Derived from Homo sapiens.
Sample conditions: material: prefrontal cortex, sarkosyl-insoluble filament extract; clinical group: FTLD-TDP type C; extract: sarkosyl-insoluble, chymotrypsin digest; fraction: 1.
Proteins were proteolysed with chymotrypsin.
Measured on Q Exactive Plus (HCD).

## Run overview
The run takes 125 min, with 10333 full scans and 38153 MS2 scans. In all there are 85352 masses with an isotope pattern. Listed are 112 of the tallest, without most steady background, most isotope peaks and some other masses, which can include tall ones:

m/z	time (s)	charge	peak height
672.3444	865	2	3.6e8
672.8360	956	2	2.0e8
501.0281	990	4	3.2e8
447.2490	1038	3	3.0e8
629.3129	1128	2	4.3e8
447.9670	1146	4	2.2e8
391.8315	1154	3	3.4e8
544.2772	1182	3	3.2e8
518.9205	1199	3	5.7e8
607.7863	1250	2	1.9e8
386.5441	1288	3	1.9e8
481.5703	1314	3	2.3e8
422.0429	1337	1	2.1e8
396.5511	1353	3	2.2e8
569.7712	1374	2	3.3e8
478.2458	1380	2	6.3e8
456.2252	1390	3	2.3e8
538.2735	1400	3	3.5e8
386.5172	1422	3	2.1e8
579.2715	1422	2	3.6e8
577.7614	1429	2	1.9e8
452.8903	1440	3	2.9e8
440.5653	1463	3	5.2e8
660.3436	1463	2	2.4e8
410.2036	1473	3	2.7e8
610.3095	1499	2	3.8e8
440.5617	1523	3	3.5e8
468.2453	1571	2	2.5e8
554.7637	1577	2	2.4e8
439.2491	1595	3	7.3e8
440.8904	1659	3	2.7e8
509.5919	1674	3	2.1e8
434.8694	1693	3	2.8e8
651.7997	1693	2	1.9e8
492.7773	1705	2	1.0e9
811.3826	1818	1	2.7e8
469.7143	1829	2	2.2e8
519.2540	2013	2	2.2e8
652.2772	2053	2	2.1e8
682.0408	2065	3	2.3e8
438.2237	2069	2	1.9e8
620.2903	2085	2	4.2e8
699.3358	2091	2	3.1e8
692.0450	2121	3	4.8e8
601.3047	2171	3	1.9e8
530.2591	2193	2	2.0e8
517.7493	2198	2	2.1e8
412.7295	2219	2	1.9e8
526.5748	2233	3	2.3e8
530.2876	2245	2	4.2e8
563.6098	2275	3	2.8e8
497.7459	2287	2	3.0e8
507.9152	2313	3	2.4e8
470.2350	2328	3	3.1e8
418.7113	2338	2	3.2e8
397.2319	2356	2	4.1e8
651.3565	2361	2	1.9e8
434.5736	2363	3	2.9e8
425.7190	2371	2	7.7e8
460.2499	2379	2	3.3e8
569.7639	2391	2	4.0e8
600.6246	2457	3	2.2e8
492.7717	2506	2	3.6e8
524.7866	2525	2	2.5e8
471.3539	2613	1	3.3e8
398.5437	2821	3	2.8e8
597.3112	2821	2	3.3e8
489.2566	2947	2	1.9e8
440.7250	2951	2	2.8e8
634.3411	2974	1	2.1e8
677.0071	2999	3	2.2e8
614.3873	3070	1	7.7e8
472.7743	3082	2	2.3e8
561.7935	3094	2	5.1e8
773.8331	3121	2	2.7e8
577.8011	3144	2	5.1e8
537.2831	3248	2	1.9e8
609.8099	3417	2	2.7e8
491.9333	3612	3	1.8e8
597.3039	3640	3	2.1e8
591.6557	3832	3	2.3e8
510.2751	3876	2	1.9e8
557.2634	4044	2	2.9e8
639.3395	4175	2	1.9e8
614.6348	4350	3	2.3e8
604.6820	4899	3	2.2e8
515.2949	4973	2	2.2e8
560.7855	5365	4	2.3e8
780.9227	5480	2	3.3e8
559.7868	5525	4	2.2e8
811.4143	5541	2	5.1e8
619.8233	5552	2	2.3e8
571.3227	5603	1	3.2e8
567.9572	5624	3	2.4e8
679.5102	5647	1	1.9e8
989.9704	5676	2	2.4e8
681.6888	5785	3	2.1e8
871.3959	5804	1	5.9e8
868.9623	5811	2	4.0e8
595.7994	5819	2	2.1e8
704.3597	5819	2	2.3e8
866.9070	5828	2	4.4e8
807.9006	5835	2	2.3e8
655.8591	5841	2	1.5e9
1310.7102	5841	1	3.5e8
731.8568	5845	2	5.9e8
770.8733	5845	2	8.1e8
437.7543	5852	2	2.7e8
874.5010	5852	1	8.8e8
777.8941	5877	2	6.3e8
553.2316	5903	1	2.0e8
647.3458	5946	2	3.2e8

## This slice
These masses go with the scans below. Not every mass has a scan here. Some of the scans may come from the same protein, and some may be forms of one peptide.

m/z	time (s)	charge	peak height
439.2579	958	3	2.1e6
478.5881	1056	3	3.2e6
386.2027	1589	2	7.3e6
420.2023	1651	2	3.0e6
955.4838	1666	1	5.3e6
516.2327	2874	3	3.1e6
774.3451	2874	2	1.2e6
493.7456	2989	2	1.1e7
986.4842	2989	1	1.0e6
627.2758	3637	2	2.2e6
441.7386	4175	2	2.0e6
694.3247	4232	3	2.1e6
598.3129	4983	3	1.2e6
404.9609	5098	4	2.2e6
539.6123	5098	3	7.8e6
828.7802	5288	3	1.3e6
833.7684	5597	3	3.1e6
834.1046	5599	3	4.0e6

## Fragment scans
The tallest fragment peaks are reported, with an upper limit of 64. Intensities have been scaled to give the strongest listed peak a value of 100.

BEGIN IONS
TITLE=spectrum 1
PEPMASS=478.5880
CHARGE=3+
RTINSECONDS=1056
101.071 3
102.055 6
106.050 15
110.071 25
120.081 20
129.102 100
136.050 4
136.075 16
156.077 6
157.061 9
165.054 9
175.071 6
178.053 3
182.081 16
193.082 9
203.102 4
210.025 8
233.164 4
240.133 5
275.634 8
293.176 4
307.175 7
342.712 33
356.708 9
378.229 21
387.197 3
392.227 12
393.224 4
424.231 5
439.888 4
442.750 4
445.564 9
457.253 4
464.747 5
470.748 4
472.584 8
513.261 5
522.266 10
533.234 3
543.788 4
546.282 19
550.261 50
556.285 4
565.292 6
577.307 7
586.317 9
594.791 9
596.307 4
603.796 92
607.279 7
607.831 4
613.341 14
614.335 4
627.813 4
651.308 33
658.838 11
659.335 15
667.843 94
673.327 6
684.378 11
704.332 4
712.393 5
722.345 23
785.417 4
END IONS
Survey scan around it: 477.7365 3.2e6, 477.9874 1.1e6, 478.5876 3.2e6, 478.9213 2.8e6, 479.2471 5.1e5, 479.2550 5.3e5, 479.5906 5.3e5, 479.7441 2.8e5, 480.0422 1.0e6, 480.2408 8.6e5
Peak assignments: 182.081 is y1 | 550.261 is y4 | 275.634 is y4^2 | 651.308 is y5 | 722.345 is y6 | 546.282 is y9^2 | 603.796 is y10^2 | 667.843 is y11^2 | 445.564 is y11^3 | 613.341 is b5 | 307.175 is b5^2 | 356.708 is b6^2 | 392.227 is b7^2 | 442.750 is b8^2 | 533.234 is y4-NH3 | 704.332 is y6-H2O | 594.791 is y10-H2O^2 | 658.838 is y11-H2O^2 | 659.335 is y11-NH3^2 | 472.584 is p-H2O^3 | 136.075 is Y immonium
Best hit: VKDRNVATPRDY
Posterior probability: 99%
Alternatives: none

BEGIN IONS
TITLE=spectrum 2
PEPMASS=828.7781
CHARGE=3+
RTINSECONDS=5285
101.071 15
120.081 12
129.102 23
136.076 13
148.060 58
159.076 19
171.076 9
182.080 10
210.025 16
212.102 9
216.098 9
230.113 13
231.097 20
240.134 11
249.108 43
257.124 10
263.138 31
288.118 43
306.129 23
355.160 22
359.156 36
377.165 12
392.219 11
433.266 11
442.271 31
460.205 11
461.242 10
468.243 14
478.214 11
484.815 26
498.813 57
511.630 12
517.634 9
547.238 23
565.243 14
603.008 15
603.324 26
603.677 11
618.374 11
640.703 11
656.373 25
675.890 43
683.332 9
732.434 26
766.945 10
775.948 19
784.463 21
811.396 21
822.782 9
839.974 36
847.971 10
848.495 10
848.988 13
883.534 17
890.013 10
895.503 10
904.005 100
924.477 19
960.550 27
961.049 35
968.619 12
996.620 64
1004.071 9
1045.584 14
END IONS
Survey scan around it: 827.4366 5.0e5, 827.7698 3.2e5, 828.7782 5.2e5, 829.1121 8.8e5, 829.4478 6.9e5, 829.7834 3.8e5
Peak assignments: 148.060 is y1 | 249.108 is y2 | 306.129 is y3 | 377.165 is y4 | 478.214 is y5 | 565.243 is y6 | 656.373 is b6 | 784.463 is b7 | 883.534 is b8 | 442.271 is b8^2 | 996.620 is b9 | 498.813 is b9^2 | 618.374 is b12^2 | 675.890 is b13^2 | 732.434 is b14^2 | 775.948 is b15^2 | 839.974 is b16^2 | 904.005 is b17^2 | 960.550 is b18^2 | 1004.071 is b19^2 | 231.097 is y2-H2O | 288.118 is y3-H2O | 359.156 is y4-H2O | 460.205 is y5-H2O | 547.238 is y6-H2O | 120.081 is b2-NH3^2 | 433.266 is b8-H2O^2 | 766.945 is b15-H2O^2 | 1045.584 is b20-H2O^2 | 968.619 is a9 | 822.782 is p-H2O^3 | 159.076 is internal GT | 212.102 is internal TAG-H2O | 216.098 is internal SQ | 230.113 is internal TAG | 240.134 is internal PAA | 257.124 is internal QQ | 355.160 is internal PAAD | 468.243 is internal PAADL | 101.071 is Q immonium | 961.049 is b18^2 iso1
Best hit: RVSLAEKVIPAADLSQQISTAGTE
Posterior probability: 99%
Alternatives: none

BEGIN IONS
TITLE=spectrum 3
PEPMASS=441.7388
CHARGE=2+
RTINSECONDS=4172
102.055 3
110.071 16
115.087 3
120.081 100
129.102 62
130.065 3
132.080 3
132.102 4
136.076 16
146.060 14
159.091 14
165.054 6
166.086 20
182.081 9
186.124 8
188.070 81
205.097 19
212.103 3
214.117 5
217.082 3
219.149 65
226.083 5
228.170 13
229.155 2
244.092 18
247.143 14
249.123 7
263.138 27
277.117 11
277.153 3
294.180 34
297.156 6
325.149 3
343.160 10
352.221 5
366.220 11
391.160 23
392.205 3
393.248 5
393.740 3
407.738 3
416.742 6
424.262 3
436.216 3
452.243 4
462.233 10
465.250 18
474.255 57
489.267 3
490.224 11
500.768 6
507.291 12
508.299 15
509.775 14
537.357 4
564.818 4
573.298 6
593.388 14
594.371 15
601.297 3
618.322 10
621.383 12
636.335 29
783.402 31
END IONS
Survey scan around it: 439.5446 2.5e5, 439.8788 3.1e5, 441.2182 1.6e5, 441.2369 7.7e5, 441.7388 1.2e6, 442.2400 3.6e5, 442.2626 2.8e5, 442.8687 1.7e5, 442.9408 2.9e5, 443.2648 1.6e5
Peak assignments: 166.086 is y1 | 294.180 is y2 | 393.248 is y3 | 507.291 is y4 | 636.335 is y5 | 783.402 is y6 | 392.205 is y6^2 | 247.143 is b2 | 490.224 is b4 | 277.153 is y2-NH3 | 618.322 is y5-H2O | 219.149 is a2 | 462.233 is a4 | 325.149 is internal ENV-H2O | 343.160 is internal ENV | 391.160 is internal FEN | 102.055 is E immonium | 120.081 is F immonium
Best hit: VFENVKF
Posterior probability: 99%
Alternatives: none

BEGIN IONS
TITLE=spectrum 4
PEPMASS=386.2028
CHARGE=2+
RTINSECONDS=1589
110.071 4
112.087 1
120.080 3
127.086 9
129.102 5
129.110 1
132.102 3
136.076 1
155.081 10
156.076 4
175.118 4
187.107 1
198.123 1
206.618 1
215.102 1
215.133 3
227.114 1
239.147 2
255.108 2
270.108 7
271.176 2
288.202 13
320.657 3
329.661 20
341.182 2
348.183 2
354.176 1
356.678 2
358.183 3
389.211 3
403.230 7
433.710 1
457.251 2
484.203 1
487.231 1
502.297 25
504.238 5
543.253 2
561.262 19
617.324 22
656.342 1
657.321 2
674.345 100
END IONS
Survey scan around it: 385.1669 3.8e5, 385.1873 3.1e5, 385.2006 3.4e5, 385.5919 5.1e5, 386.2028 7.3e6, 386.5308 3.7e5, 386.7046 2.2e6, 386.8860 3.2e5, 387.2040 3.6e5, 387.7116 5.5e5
Peak assignments: 132.102 is y1 | 288.202 is y2 | 403.230 is y3 | 502.297 is y4 | 617.324 is y5 | 674.345 is y6 | 155.081 is b2 | 270.108 is b3 | 484.203 is b5 | 320.657 is b6^2 | 271.176 is y2-NH3 | 657.321 is y6-NH3 | 127.086 is a2 | 187.107 is internal DV-CO | 215.102 is internal DV | 112.087 is R-NH3 immonium
Best hit: PGDVDRL
Posterior probability: 99%
Alternatives: none

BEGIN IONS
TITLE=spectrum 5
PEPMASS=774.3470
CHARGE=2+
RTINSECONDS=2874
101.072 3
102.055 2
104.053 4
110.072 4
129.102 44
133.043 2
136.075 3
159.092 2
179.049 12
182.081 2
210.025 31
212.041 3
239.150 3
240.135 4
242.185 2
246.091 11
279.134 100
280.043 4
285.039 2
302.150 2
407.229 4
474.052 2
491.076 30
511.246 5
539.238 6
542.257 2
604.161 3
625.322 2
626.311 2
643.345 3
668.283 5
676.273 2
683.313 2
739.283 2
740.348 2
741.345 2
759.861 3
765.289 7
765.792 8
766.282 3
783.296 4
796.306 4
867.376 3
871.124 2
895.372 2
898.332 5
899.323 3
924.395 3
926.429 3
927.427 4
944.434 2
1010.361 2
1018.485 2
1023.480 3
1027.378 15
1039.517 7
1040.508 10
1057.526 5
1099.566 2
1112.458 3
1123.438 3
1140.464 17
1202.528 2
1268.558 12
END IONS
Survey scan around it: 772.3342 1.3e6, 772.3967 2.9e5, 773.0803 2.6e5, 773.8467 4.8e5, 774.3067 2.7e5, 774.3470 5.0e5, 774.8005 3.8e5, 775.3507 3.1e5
Peak assignments: 182.081 is y1 | 279.134 is y2 | 407.229 is y3 | 1202.528 is y10 | 246.091 is b2 | 539.238 is b5 | 668.283 is b6 | 898.332 is b8 | 1027.378 is b9 | 1140.464 is b10 | 1268.558 is b11 | 683.313 is b12^2 | 766.282 is b7-NH3 | 1010.361 is b9-NH3 | 1123.438 is b10-NH3 | 511.246 is a5 | 242.185 is internal LK | 102.055 is E immonium | 104.053 is M immonium | 110.072 is H immonium | 136.075 is Y immonium
Best hit: MNVGHEDDELKPY via the M+1 peak
Posterior probability: 99%
Alternatives: none

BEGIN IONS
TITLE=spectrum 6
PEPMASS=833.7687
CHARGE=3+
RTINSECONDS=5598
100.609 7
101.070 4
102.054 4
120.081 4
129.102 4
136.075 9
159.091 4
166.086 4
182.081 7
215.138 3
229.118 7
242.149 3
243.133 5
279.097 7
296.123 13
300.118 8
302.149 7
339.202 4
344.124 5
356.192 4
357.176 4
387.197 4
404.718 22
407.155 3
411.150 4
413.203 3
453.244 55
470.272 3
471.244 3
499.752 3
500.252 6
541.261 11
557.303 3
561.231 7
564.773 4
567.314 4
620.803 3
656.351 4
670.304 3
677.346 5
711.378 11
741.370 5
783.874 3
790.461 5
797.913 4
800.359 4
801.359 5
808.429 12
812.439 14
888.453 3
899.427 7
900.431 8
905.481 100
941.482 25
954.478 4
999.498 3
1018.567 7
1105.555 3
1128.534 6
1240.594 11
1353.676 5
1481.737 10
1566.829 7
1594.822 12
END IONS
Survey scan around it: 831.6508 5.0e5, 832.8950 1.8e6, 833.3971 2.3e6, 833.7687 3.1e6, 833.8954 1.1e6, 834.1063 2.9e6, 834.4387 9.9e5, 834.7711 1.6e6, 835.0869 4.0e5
Peak assignments: 387.197 is y3 | 711.378 is y6 | 356.192 is y6^2 | 808.429 is y7 | 404.718 is y7^2 | 905.481 is y8 | 453.244 is y8^2 | 1018.567 is y9 | 470.272 is b4 | 656.351 is b5 | 812.439 is b7 | 941.482 is b8 | 471.244 is b8^2 | 1240.594 is b11 | 620.803 is b11^2 | 1353.676 is b12 | 677.346 is b12^2 | 1481.737 is b13 | 741.370 is b13^2 | 1594.822 is b14 | 797.913 is b14^2 | 888.453 is y8-NH3 | 1566.829 is a14 | 215.138 is internal EI-CO | 229.118 is internal VE | 242.149 is internal LQ | 243.133 is internal EI | 300.118 is internal PSD | 339.202 is internal QIP | 357.176 is internal DLQ | 413.203 is internal VEPS | 541.261 is internal PSDLQ | 101.070 is Q immonium | 102.054 is E immonium | 159.091 is W immonium
Best hit: AREIWGVEPSDLQIPPPNIPRD
Posterior probability: 99%
Alternatives: none

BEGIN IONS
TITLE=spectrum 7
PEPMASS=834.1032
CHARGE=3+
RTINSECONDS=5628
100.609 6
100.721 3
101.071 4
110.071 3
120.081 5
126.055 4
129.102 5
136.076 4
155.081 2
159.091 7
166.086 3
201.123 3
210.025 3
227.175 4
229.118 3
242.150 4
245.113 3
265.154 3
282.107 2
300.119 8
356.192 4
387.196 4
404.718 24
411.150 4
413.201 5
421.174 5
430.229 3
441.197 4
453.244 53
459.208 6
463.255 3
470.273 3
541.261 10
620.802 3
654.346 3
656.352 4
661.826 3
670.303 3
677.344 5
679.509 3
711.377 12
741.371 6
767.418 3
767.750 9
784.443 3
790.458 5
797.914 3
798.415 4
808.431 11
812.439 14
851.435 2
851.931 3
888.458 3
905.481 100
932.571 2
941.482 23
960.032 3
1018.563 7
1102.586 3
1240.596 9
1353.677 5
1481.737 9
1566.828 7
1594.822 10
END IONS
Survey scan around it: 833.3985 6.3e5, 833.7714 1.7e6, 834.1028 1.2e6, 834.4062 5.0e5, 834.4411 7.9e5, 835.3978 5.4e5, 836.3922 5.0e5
Peak assignments: 387.196 is y3 | 711.377 is y6 | 356.192 is y6^2 | 808.431 is y7 | 404.718 is y7^2 | 905.481 is y8 | 453.244 is y8^2 | 1018.563 is y9 | 470.273 is b4 | 656.352 is b5 | 812.439 is b7 | 941.482 is b8 | 1240.596 is b11 | 620.802 is b11^2 | 1353.677 is b12 | 677.344 is b12^2 | 1481.737 is b13 | 741.371 is b13^2 | 1594.822 is b14 | 797.914 is b14^2 | 888.458 is y8-NH3 | 784.443 is a7 | 1566.828 is a14 | 201.123 is internal VE-CO | 229.118 is internal VE | 242.150 is internal LQ | 282.107 is internal PSD-H2O | 300.119 is internal PSD | 413.201 is internal VEPS | 541.261 is internal PSDLQ | 654.346 is internal PSDLQI | 101.071 is Q immonium | 159.091 is W immonium | 798.415 is b14^2 iso1
Best hit: AREIWGVEPSDLQIPPPNIPRD via the M+1 peak
Posterior probability: 99%
Alternatives: none

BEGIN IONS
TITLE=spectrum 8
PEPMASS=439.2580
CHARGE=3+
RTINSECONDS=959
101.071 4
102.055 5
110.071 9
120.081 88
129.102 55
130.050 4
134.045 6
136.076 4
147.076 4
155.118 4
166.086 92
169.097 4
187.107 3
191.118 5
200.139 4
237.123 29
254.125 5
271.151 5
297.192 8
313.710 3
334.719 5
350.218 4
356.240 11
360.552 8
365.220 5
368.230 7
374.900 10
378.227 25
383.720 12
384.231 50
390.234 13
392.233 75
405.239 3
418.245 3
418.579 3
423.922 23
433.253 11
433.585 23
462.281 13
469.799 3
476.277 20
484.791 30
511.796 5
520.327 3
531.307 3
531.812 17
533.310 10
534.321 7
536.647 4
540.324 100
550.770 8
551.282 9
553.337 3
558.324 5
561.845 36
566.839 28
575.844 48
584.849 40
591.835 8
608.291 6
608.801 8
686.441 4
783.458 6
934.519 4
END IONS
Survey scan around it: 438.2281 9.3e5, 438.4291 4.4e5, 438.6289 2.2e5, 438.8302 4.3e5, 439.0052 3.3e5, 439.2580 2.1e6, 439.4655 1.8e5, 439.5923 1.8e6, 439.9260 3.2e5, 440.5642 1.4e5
Peak assignments: 166.086 is y1 | 237.123 is y2 | 365.220 is y3 | 533.310 is y5 | 271.151 is b2 | 384.231 is b3 | 334.719 is b5^2 | 783.458 is b6 | 392.233 is b6^2 | 476.277 is b8^2 | 540.324 is b9^2 | 575.844 is b10^2 | 418.245 is y4-H2O | 254.125 is b2-NH3 | 383.720 is b6-NH3^2 | 934.519 is b8-NH3 | 531.812 is b9-NH3^2 | 566.839 is b10-H2O^2 | 356.240 is a3 | 433.253 is p-H2O^3 | 433.585 is p-NH3^3 | 169.097 is internal PA | 200.139 is internal AK | 297.192 is internal PAK | 368.230 is internal PAKA | 120.081 is F immonium
Best hit: NRIKRDPAKAF
Posterior probability: 99%
Alternatives: none

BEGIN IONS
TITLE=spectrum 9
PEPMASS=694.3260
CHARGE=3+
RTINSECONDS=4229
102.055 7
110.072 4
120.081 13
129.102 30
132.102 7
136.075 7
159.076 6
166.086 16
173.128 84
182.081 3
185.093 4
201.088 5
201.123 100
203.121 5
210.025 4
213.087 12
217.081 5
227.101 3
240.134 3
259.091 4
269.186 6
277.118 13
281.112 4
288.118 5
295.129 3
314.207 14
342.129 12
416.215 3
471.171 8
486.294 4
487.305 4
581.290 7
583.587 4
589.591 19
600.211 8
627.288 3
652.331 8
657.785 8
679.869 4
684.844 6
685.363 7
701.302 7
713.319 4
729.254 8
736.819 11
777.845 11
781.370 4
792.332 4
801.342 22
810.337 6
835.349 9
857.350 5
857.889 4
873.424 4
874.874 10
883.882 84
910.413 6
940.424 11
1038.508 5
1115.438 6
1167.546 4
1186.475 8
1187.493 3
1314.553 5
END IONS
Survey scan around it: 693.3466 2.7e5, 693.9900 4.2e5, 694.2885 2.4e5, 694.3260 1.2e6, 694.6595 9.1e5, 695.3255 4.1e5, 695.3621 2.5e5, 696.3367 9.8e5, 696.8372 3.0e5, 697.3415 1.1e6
Peak assignments: 166.086 is y1 | 295.129 is y2 | 581.290 is y5 | 652.331 is y6 | 781.370 is y7 | 910.413 is y8 | 1038.508 is y9 | 1167.546 is y10 | 713.319 is y12^2 | 777.845 is y13^2 | 835.349 is y14^2 | 883.882 is y15^2 | 589.591 is y15^3 | 940.424 is y16^2 | 627.288 is y16^3 | 201.123 is b2 | 314.207 is b3 | 277.118 is y2-H2O | 874.874 is y15-H2O^2 | 173.128 is a2 | 159.076 is internal SA | 185.093 is internal PD-CO | 201.088 is internal EA | 213.087 is internal PD | 259.091 is internal EE | 288.118 is internal SAE | 342.129 is internal PDE | 416.215 is internal EAKS | 471.171 is internal PDEE | 600.211 is internal PDEEE | 729.254 is internal PDEEEE | 102.055 is E immonium | 120.081 is F immonium
Best hit: SLIPDEEEEKEEAKSAEF via the M+1 peak
Posterior probability: 99%
Alternatives: none

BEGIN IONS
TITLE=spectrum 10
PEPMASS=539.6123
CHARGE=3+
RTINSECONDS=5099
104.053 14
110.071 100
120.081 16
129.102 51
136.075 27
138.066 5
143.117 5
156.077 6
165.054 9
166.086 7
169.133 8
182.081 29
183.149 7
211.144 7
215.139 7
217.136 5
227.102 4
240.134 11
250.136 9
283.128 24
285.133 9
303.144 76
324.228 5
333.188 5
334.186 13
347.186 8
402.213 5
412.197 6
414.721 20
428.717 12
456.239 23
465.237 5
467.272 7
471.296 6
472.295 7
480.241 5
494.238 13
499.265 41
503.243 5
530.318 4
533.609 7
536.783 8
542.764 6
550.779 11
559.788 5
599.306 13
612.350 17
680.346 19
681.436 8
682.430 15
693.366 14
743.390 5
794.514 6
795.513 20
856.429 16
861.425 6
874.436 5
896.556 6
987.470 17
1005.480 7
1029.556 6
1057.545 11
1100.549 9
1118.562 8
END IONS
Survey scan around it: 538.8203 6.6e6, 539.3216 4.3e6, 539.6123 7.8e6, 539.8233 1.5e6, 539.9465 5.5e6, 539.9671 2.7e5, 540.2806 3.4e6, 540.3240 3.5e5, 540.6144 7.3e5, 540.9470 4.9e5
Peak assignments: 166.086 is y1 | 303.144 is y2 | 402.213 is y3 | 499.265 is y4 | 250.136 is y4^2 | 612.350 is y5 | 743.390 is y6 | 680.346 is y11^2 | 874.436 is b7 | 1005.480 is b8 | 503.243 is b8^2 | 1118.562 is b9 | 559.788 is b9^2 | 285.133 is y2-H2O | 240.134 is b2-H2O | 467.272 is b4-H2O | 693.366 is b6-H2O | 347.186 is b6-H2O^2 | 856.429 is b7-H2O | 428.717 is b7-H2O^2 | 987.470 is b8-H2O | 494.238 is b8-H2O^2 | 1100.549 is b9-H2O | 550.779 is b9-H2O^2 | 599.306 is b10-H2O^2 | 533.609 is p-H2O^3 | 183.149 is internal LP-CO | 211.144 is internal LP | 227.102 is internal PE | 334.186 is internal PVH | 104.053 is M immonium | 110.071 is H immonium | 120.081 is F immonium | 136.075 is Y immonium
Best hit: EKARPEYMLPVHF
Posterior probability: 99%
Alternatives: none

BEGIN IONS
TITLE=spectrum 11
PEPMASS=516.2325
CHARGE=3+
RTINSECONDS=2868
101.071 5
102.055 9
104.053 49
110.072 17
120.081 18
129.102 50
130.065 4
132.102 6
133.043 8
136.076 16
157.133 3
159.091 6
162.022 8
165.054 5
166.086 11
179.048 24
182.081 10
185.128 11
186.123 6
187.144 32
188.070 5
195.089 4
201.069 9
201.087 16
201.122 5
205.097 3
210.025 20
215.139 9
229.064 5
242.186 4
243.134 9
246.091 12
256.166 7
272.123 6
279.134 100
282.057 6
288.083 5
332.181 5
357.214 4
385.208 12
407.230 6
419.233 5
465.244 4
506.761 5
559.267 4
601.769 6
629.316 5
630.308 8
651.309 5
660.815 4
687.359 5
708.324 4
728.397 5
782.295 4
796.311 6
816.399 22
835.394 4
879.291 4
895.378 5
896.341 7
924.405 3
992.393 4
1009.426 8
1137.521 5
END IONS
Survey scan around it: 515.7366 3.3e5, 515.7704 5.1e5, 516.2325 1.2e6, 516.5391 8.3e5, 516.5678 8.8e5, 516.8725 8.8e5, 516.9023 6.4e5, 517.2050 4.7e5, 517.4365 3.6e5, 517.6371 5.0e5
Peak assignments: 182.081 is y1 | 279.134 is y2 | 407.230 is y3 | 601.769 is y10^2 | 651.309 is y11^2 | 708.324 is y12^2 | 246.091 is b2 | 229.064 is b2-NH3 | 102.055 is E immonium | 104.053 is M immonium | 110.072 is H immonium | 136.076 is Y immonium
Best hit: MNVGHEDDELKPY
Posterior probability: 99%
Alternatives: none

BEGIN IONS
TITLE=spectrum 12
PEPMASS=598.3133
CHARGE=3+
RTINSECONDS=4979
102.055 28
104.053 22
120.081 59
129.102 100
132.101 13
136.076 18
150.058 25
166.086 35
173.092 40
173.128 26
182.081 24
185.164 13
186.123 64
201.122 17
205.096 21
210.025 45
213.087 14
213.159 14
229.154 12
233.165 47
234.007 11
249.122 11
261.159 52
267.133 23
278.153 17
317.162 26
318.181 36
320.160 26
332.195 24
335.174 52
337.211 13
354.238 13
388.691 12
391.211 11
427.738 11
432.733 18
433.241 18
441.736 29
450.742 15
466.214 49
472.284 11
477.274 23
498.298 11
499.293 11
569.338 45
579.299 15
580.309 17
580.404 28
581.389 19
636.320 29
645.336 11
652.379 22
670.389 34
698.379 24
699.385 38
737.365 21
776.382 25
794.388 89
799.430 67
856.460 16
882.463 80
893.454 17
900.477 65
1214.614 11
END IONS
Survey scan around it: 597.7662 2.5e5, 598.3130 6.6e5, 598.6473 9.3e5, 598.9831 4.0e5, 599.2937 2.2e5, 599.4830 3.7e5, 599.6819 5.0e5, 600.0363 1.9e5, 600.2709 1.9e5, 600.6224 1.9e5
Peak assignments: 150.058 is y1 | 278.153 is y2 | 335.174 is y3 | 466.214 is y4 | 579.299 is y5 | 636.320 is y6 | 737.365 is y7 | 794.388 is y8 | 893.454 is y9 | 498.298 is b4 | 569.338 is b5 | 670.389 is b6 | 799.430 is b7 | 900.477 is b8 | 450.742 is b8^2 | 317.162 is y3-H2O | 776.382 is y8-H2O | 388.691 is y8-H2O^2 | 652.379 is b6-H2O | 391.211 is b7-H2O^2 | 882.463 is b8-H2O | 441.736 is b8-H2O^2 | 173.092 is internal AT | 173.128 is internal TV-CO | 186.123 is internal GK | 201.122 is internal TV | 102.055 is E immonium | 104.053 is M immonium
Best hit: IRDIATETVGTGIMGKM
Posterior probability: 99%
Alternatives: none

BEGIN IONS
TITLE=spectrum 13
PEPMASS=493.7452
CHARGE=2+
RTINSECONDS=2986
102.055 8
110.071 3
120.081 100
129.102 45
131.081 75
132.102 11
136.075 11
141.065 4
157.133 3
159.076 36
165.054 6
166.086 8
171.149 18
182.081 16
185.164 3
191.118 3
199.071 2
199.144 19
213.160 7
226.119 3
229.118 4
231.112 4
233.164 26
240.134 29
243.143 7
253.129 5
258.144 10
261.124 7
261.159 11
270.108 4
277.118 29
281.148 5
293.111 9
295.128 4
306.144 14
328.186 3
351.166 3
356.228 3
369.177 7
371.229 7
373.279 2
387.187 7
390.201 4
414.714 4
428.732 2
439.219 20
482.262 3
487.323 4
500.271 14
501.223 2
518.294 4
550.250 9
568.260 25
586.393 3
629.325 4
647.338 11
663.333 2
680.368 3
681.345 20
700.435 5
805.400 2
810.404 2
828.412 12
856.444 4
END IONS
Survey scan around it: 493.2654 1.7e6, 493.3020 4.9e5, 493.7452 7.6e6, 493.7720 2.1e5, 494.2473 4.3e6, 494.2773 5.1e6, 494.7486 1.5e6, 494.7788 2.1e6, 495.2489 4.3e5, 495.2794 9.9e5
Peak assignments: 182.081 is y1 | 439.219 is y3 | 568.260 is y4 | 681.345 is y5 | 828.412 is y6 | 414.714 is y6^2 | 159.076 is b2 | 306.144 is b3 | 805.400 is b7 | 293.111 is y2-H2O | 550.250 is y4-H2O | 663.333 is y5-H2O | 810.404 is y6-H2O | 141.065 is b2-H2O | 131.081 is a2 | 233.164 is internal FL-CO | 240.134 is internal EK-H2O | 258.144 is internal EK | 261.159 is internal FL | 369.177 is internal EKE-H2O | 371.229 is internal LEK | 387.187 is internal EKE | 390.201 is internal FLE | 500.271 is internal LEKE | 518.294 is internal FLEK | 102.055 is E immonium | 120.081 is F immonium | 136.075 is Y immonium
Best hit: SAFLEKEY
Posterior probability: 99%
Alternatives: none
Likely co-fragmented peptide: ASENVNKLL/2 at m/z 494.28, with 132.102 is y1 | 373.279 is y3 | 487.323 is y4 | 586.393 is y5 | 700.435 is y6

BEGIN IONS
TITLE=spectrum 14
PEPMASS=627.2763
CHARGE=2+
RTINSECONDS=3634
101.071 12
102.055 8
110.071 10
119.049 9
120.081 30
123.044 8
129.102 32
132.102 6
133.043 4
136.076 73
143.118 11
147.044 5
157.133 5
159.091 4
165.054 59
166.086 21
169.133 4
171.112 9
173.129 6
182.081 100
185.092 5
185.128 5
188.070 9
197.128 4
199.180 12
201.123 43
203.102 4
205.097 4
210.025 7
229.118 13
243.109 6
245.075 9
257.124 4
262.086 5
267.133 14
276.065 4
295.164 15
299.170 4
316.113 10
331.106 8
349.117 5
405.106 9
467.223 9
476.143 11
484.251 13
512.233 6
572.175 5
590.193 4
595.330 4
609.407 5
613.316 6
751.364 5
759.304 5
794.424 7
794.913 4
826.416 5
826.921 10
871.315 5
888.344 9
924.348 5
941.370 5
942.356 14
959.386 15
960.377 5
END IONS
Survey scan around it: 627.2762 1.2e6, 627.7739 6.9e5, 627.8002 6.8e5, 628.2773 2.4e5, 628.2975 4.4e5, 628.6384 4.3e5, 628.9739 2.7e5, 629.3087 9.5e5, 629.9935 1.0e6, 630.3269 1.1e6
Peak assignments: 182.081 is y1 | 295.164 is y2 | 171.112 is b2 | 299.170 is b3 | 484.251 is b5 | 759.304 is b7 | 888.344 is b8 | 959.386 is b9 | 467.223 is b5-NH3 | 871.315 is b8-NH3 | 941.370 is b9-H2O | 942.356 is b9-NH3 | 143.118 is a2 | 316.113 is internal DEA | 405.106 is internal C[+57.0215]DE | 476.143 is internal AC[+57.0215]DE | 101.071 is Q immonium | 102.055 is E immonium | 133.043 is C(cam) immonium | 136.076 is Y immonium
Best hit: GLQNAC[+57.0215]DEAIY
Posterior probability: 99%
Alternatives: none

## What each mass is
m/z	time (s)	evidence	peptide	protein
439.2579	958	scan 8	NRIKRDPAKAF	PYGB
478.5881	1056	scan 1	VKDRNVATPRDY	PYGB (or a close relative)
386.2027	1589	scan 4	PGDVDRL	PYGB (or a close relative)
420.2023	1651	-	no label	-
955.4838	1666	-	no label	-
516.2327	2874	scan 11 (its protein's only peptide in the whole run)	MNVGHEDDELKPY	MARK2 (rests on one peptide)
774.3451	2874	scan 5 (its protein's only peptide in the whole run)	MNVGHEDDELKPY via the M+1 peak	MARK2 (rests on one peptide)
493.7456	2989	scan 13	SAFLEKEY	PYGB
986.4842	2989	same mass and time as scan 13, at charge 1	SAFLEKEY	PYGB
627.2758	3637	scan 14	GLQNAC[+57.0215]DEAIY	PYGB (or a close relative)
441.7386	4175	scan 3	VFENVKF	OCRL
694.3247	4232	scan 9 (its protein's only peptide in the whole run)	SLIPDEEEEKEEAKSAEF via the M+1 peak	ZCCHC17 (rests on one peptide)
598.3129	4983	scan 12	IRDIATETVGTGIMGKM	OCRL
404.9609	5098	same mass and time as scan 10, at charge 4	EKARPEYMLPVHF	PYGB
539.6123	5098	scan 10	EKARPEYMLPVHF	PYGB
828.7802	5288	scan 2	RVSLAEKVIPAADLSQQISTAGTE	PYGB
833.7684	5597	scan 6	AREIWGVEPSDLQIPPPNIPRD	PYGB
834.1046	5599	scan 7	AREIWGVEPSDLQIPPPNIPRD via the M+1 peak	PYGB

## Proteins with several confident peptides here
- Scans 1, 2, 4, 6, 7, 8, 10, 13 and 14: 8 peptides of Glycogen phosphorylase, brain form (PYGB, P11216). These scans cover residues 41-52, 104-114, 191-203, 420-426, 547-554, 589-599, 650-673 and 822-843 of its 843 residues. 3 of the peptides could also come from a close relative.
- Scans 3 and 12: 2 peptides of Inositol polyphosphate 5-phosphatase OCRL (OCRL, Q01968). These scans cover residues 336-352 and 573-579 of its 901 residues.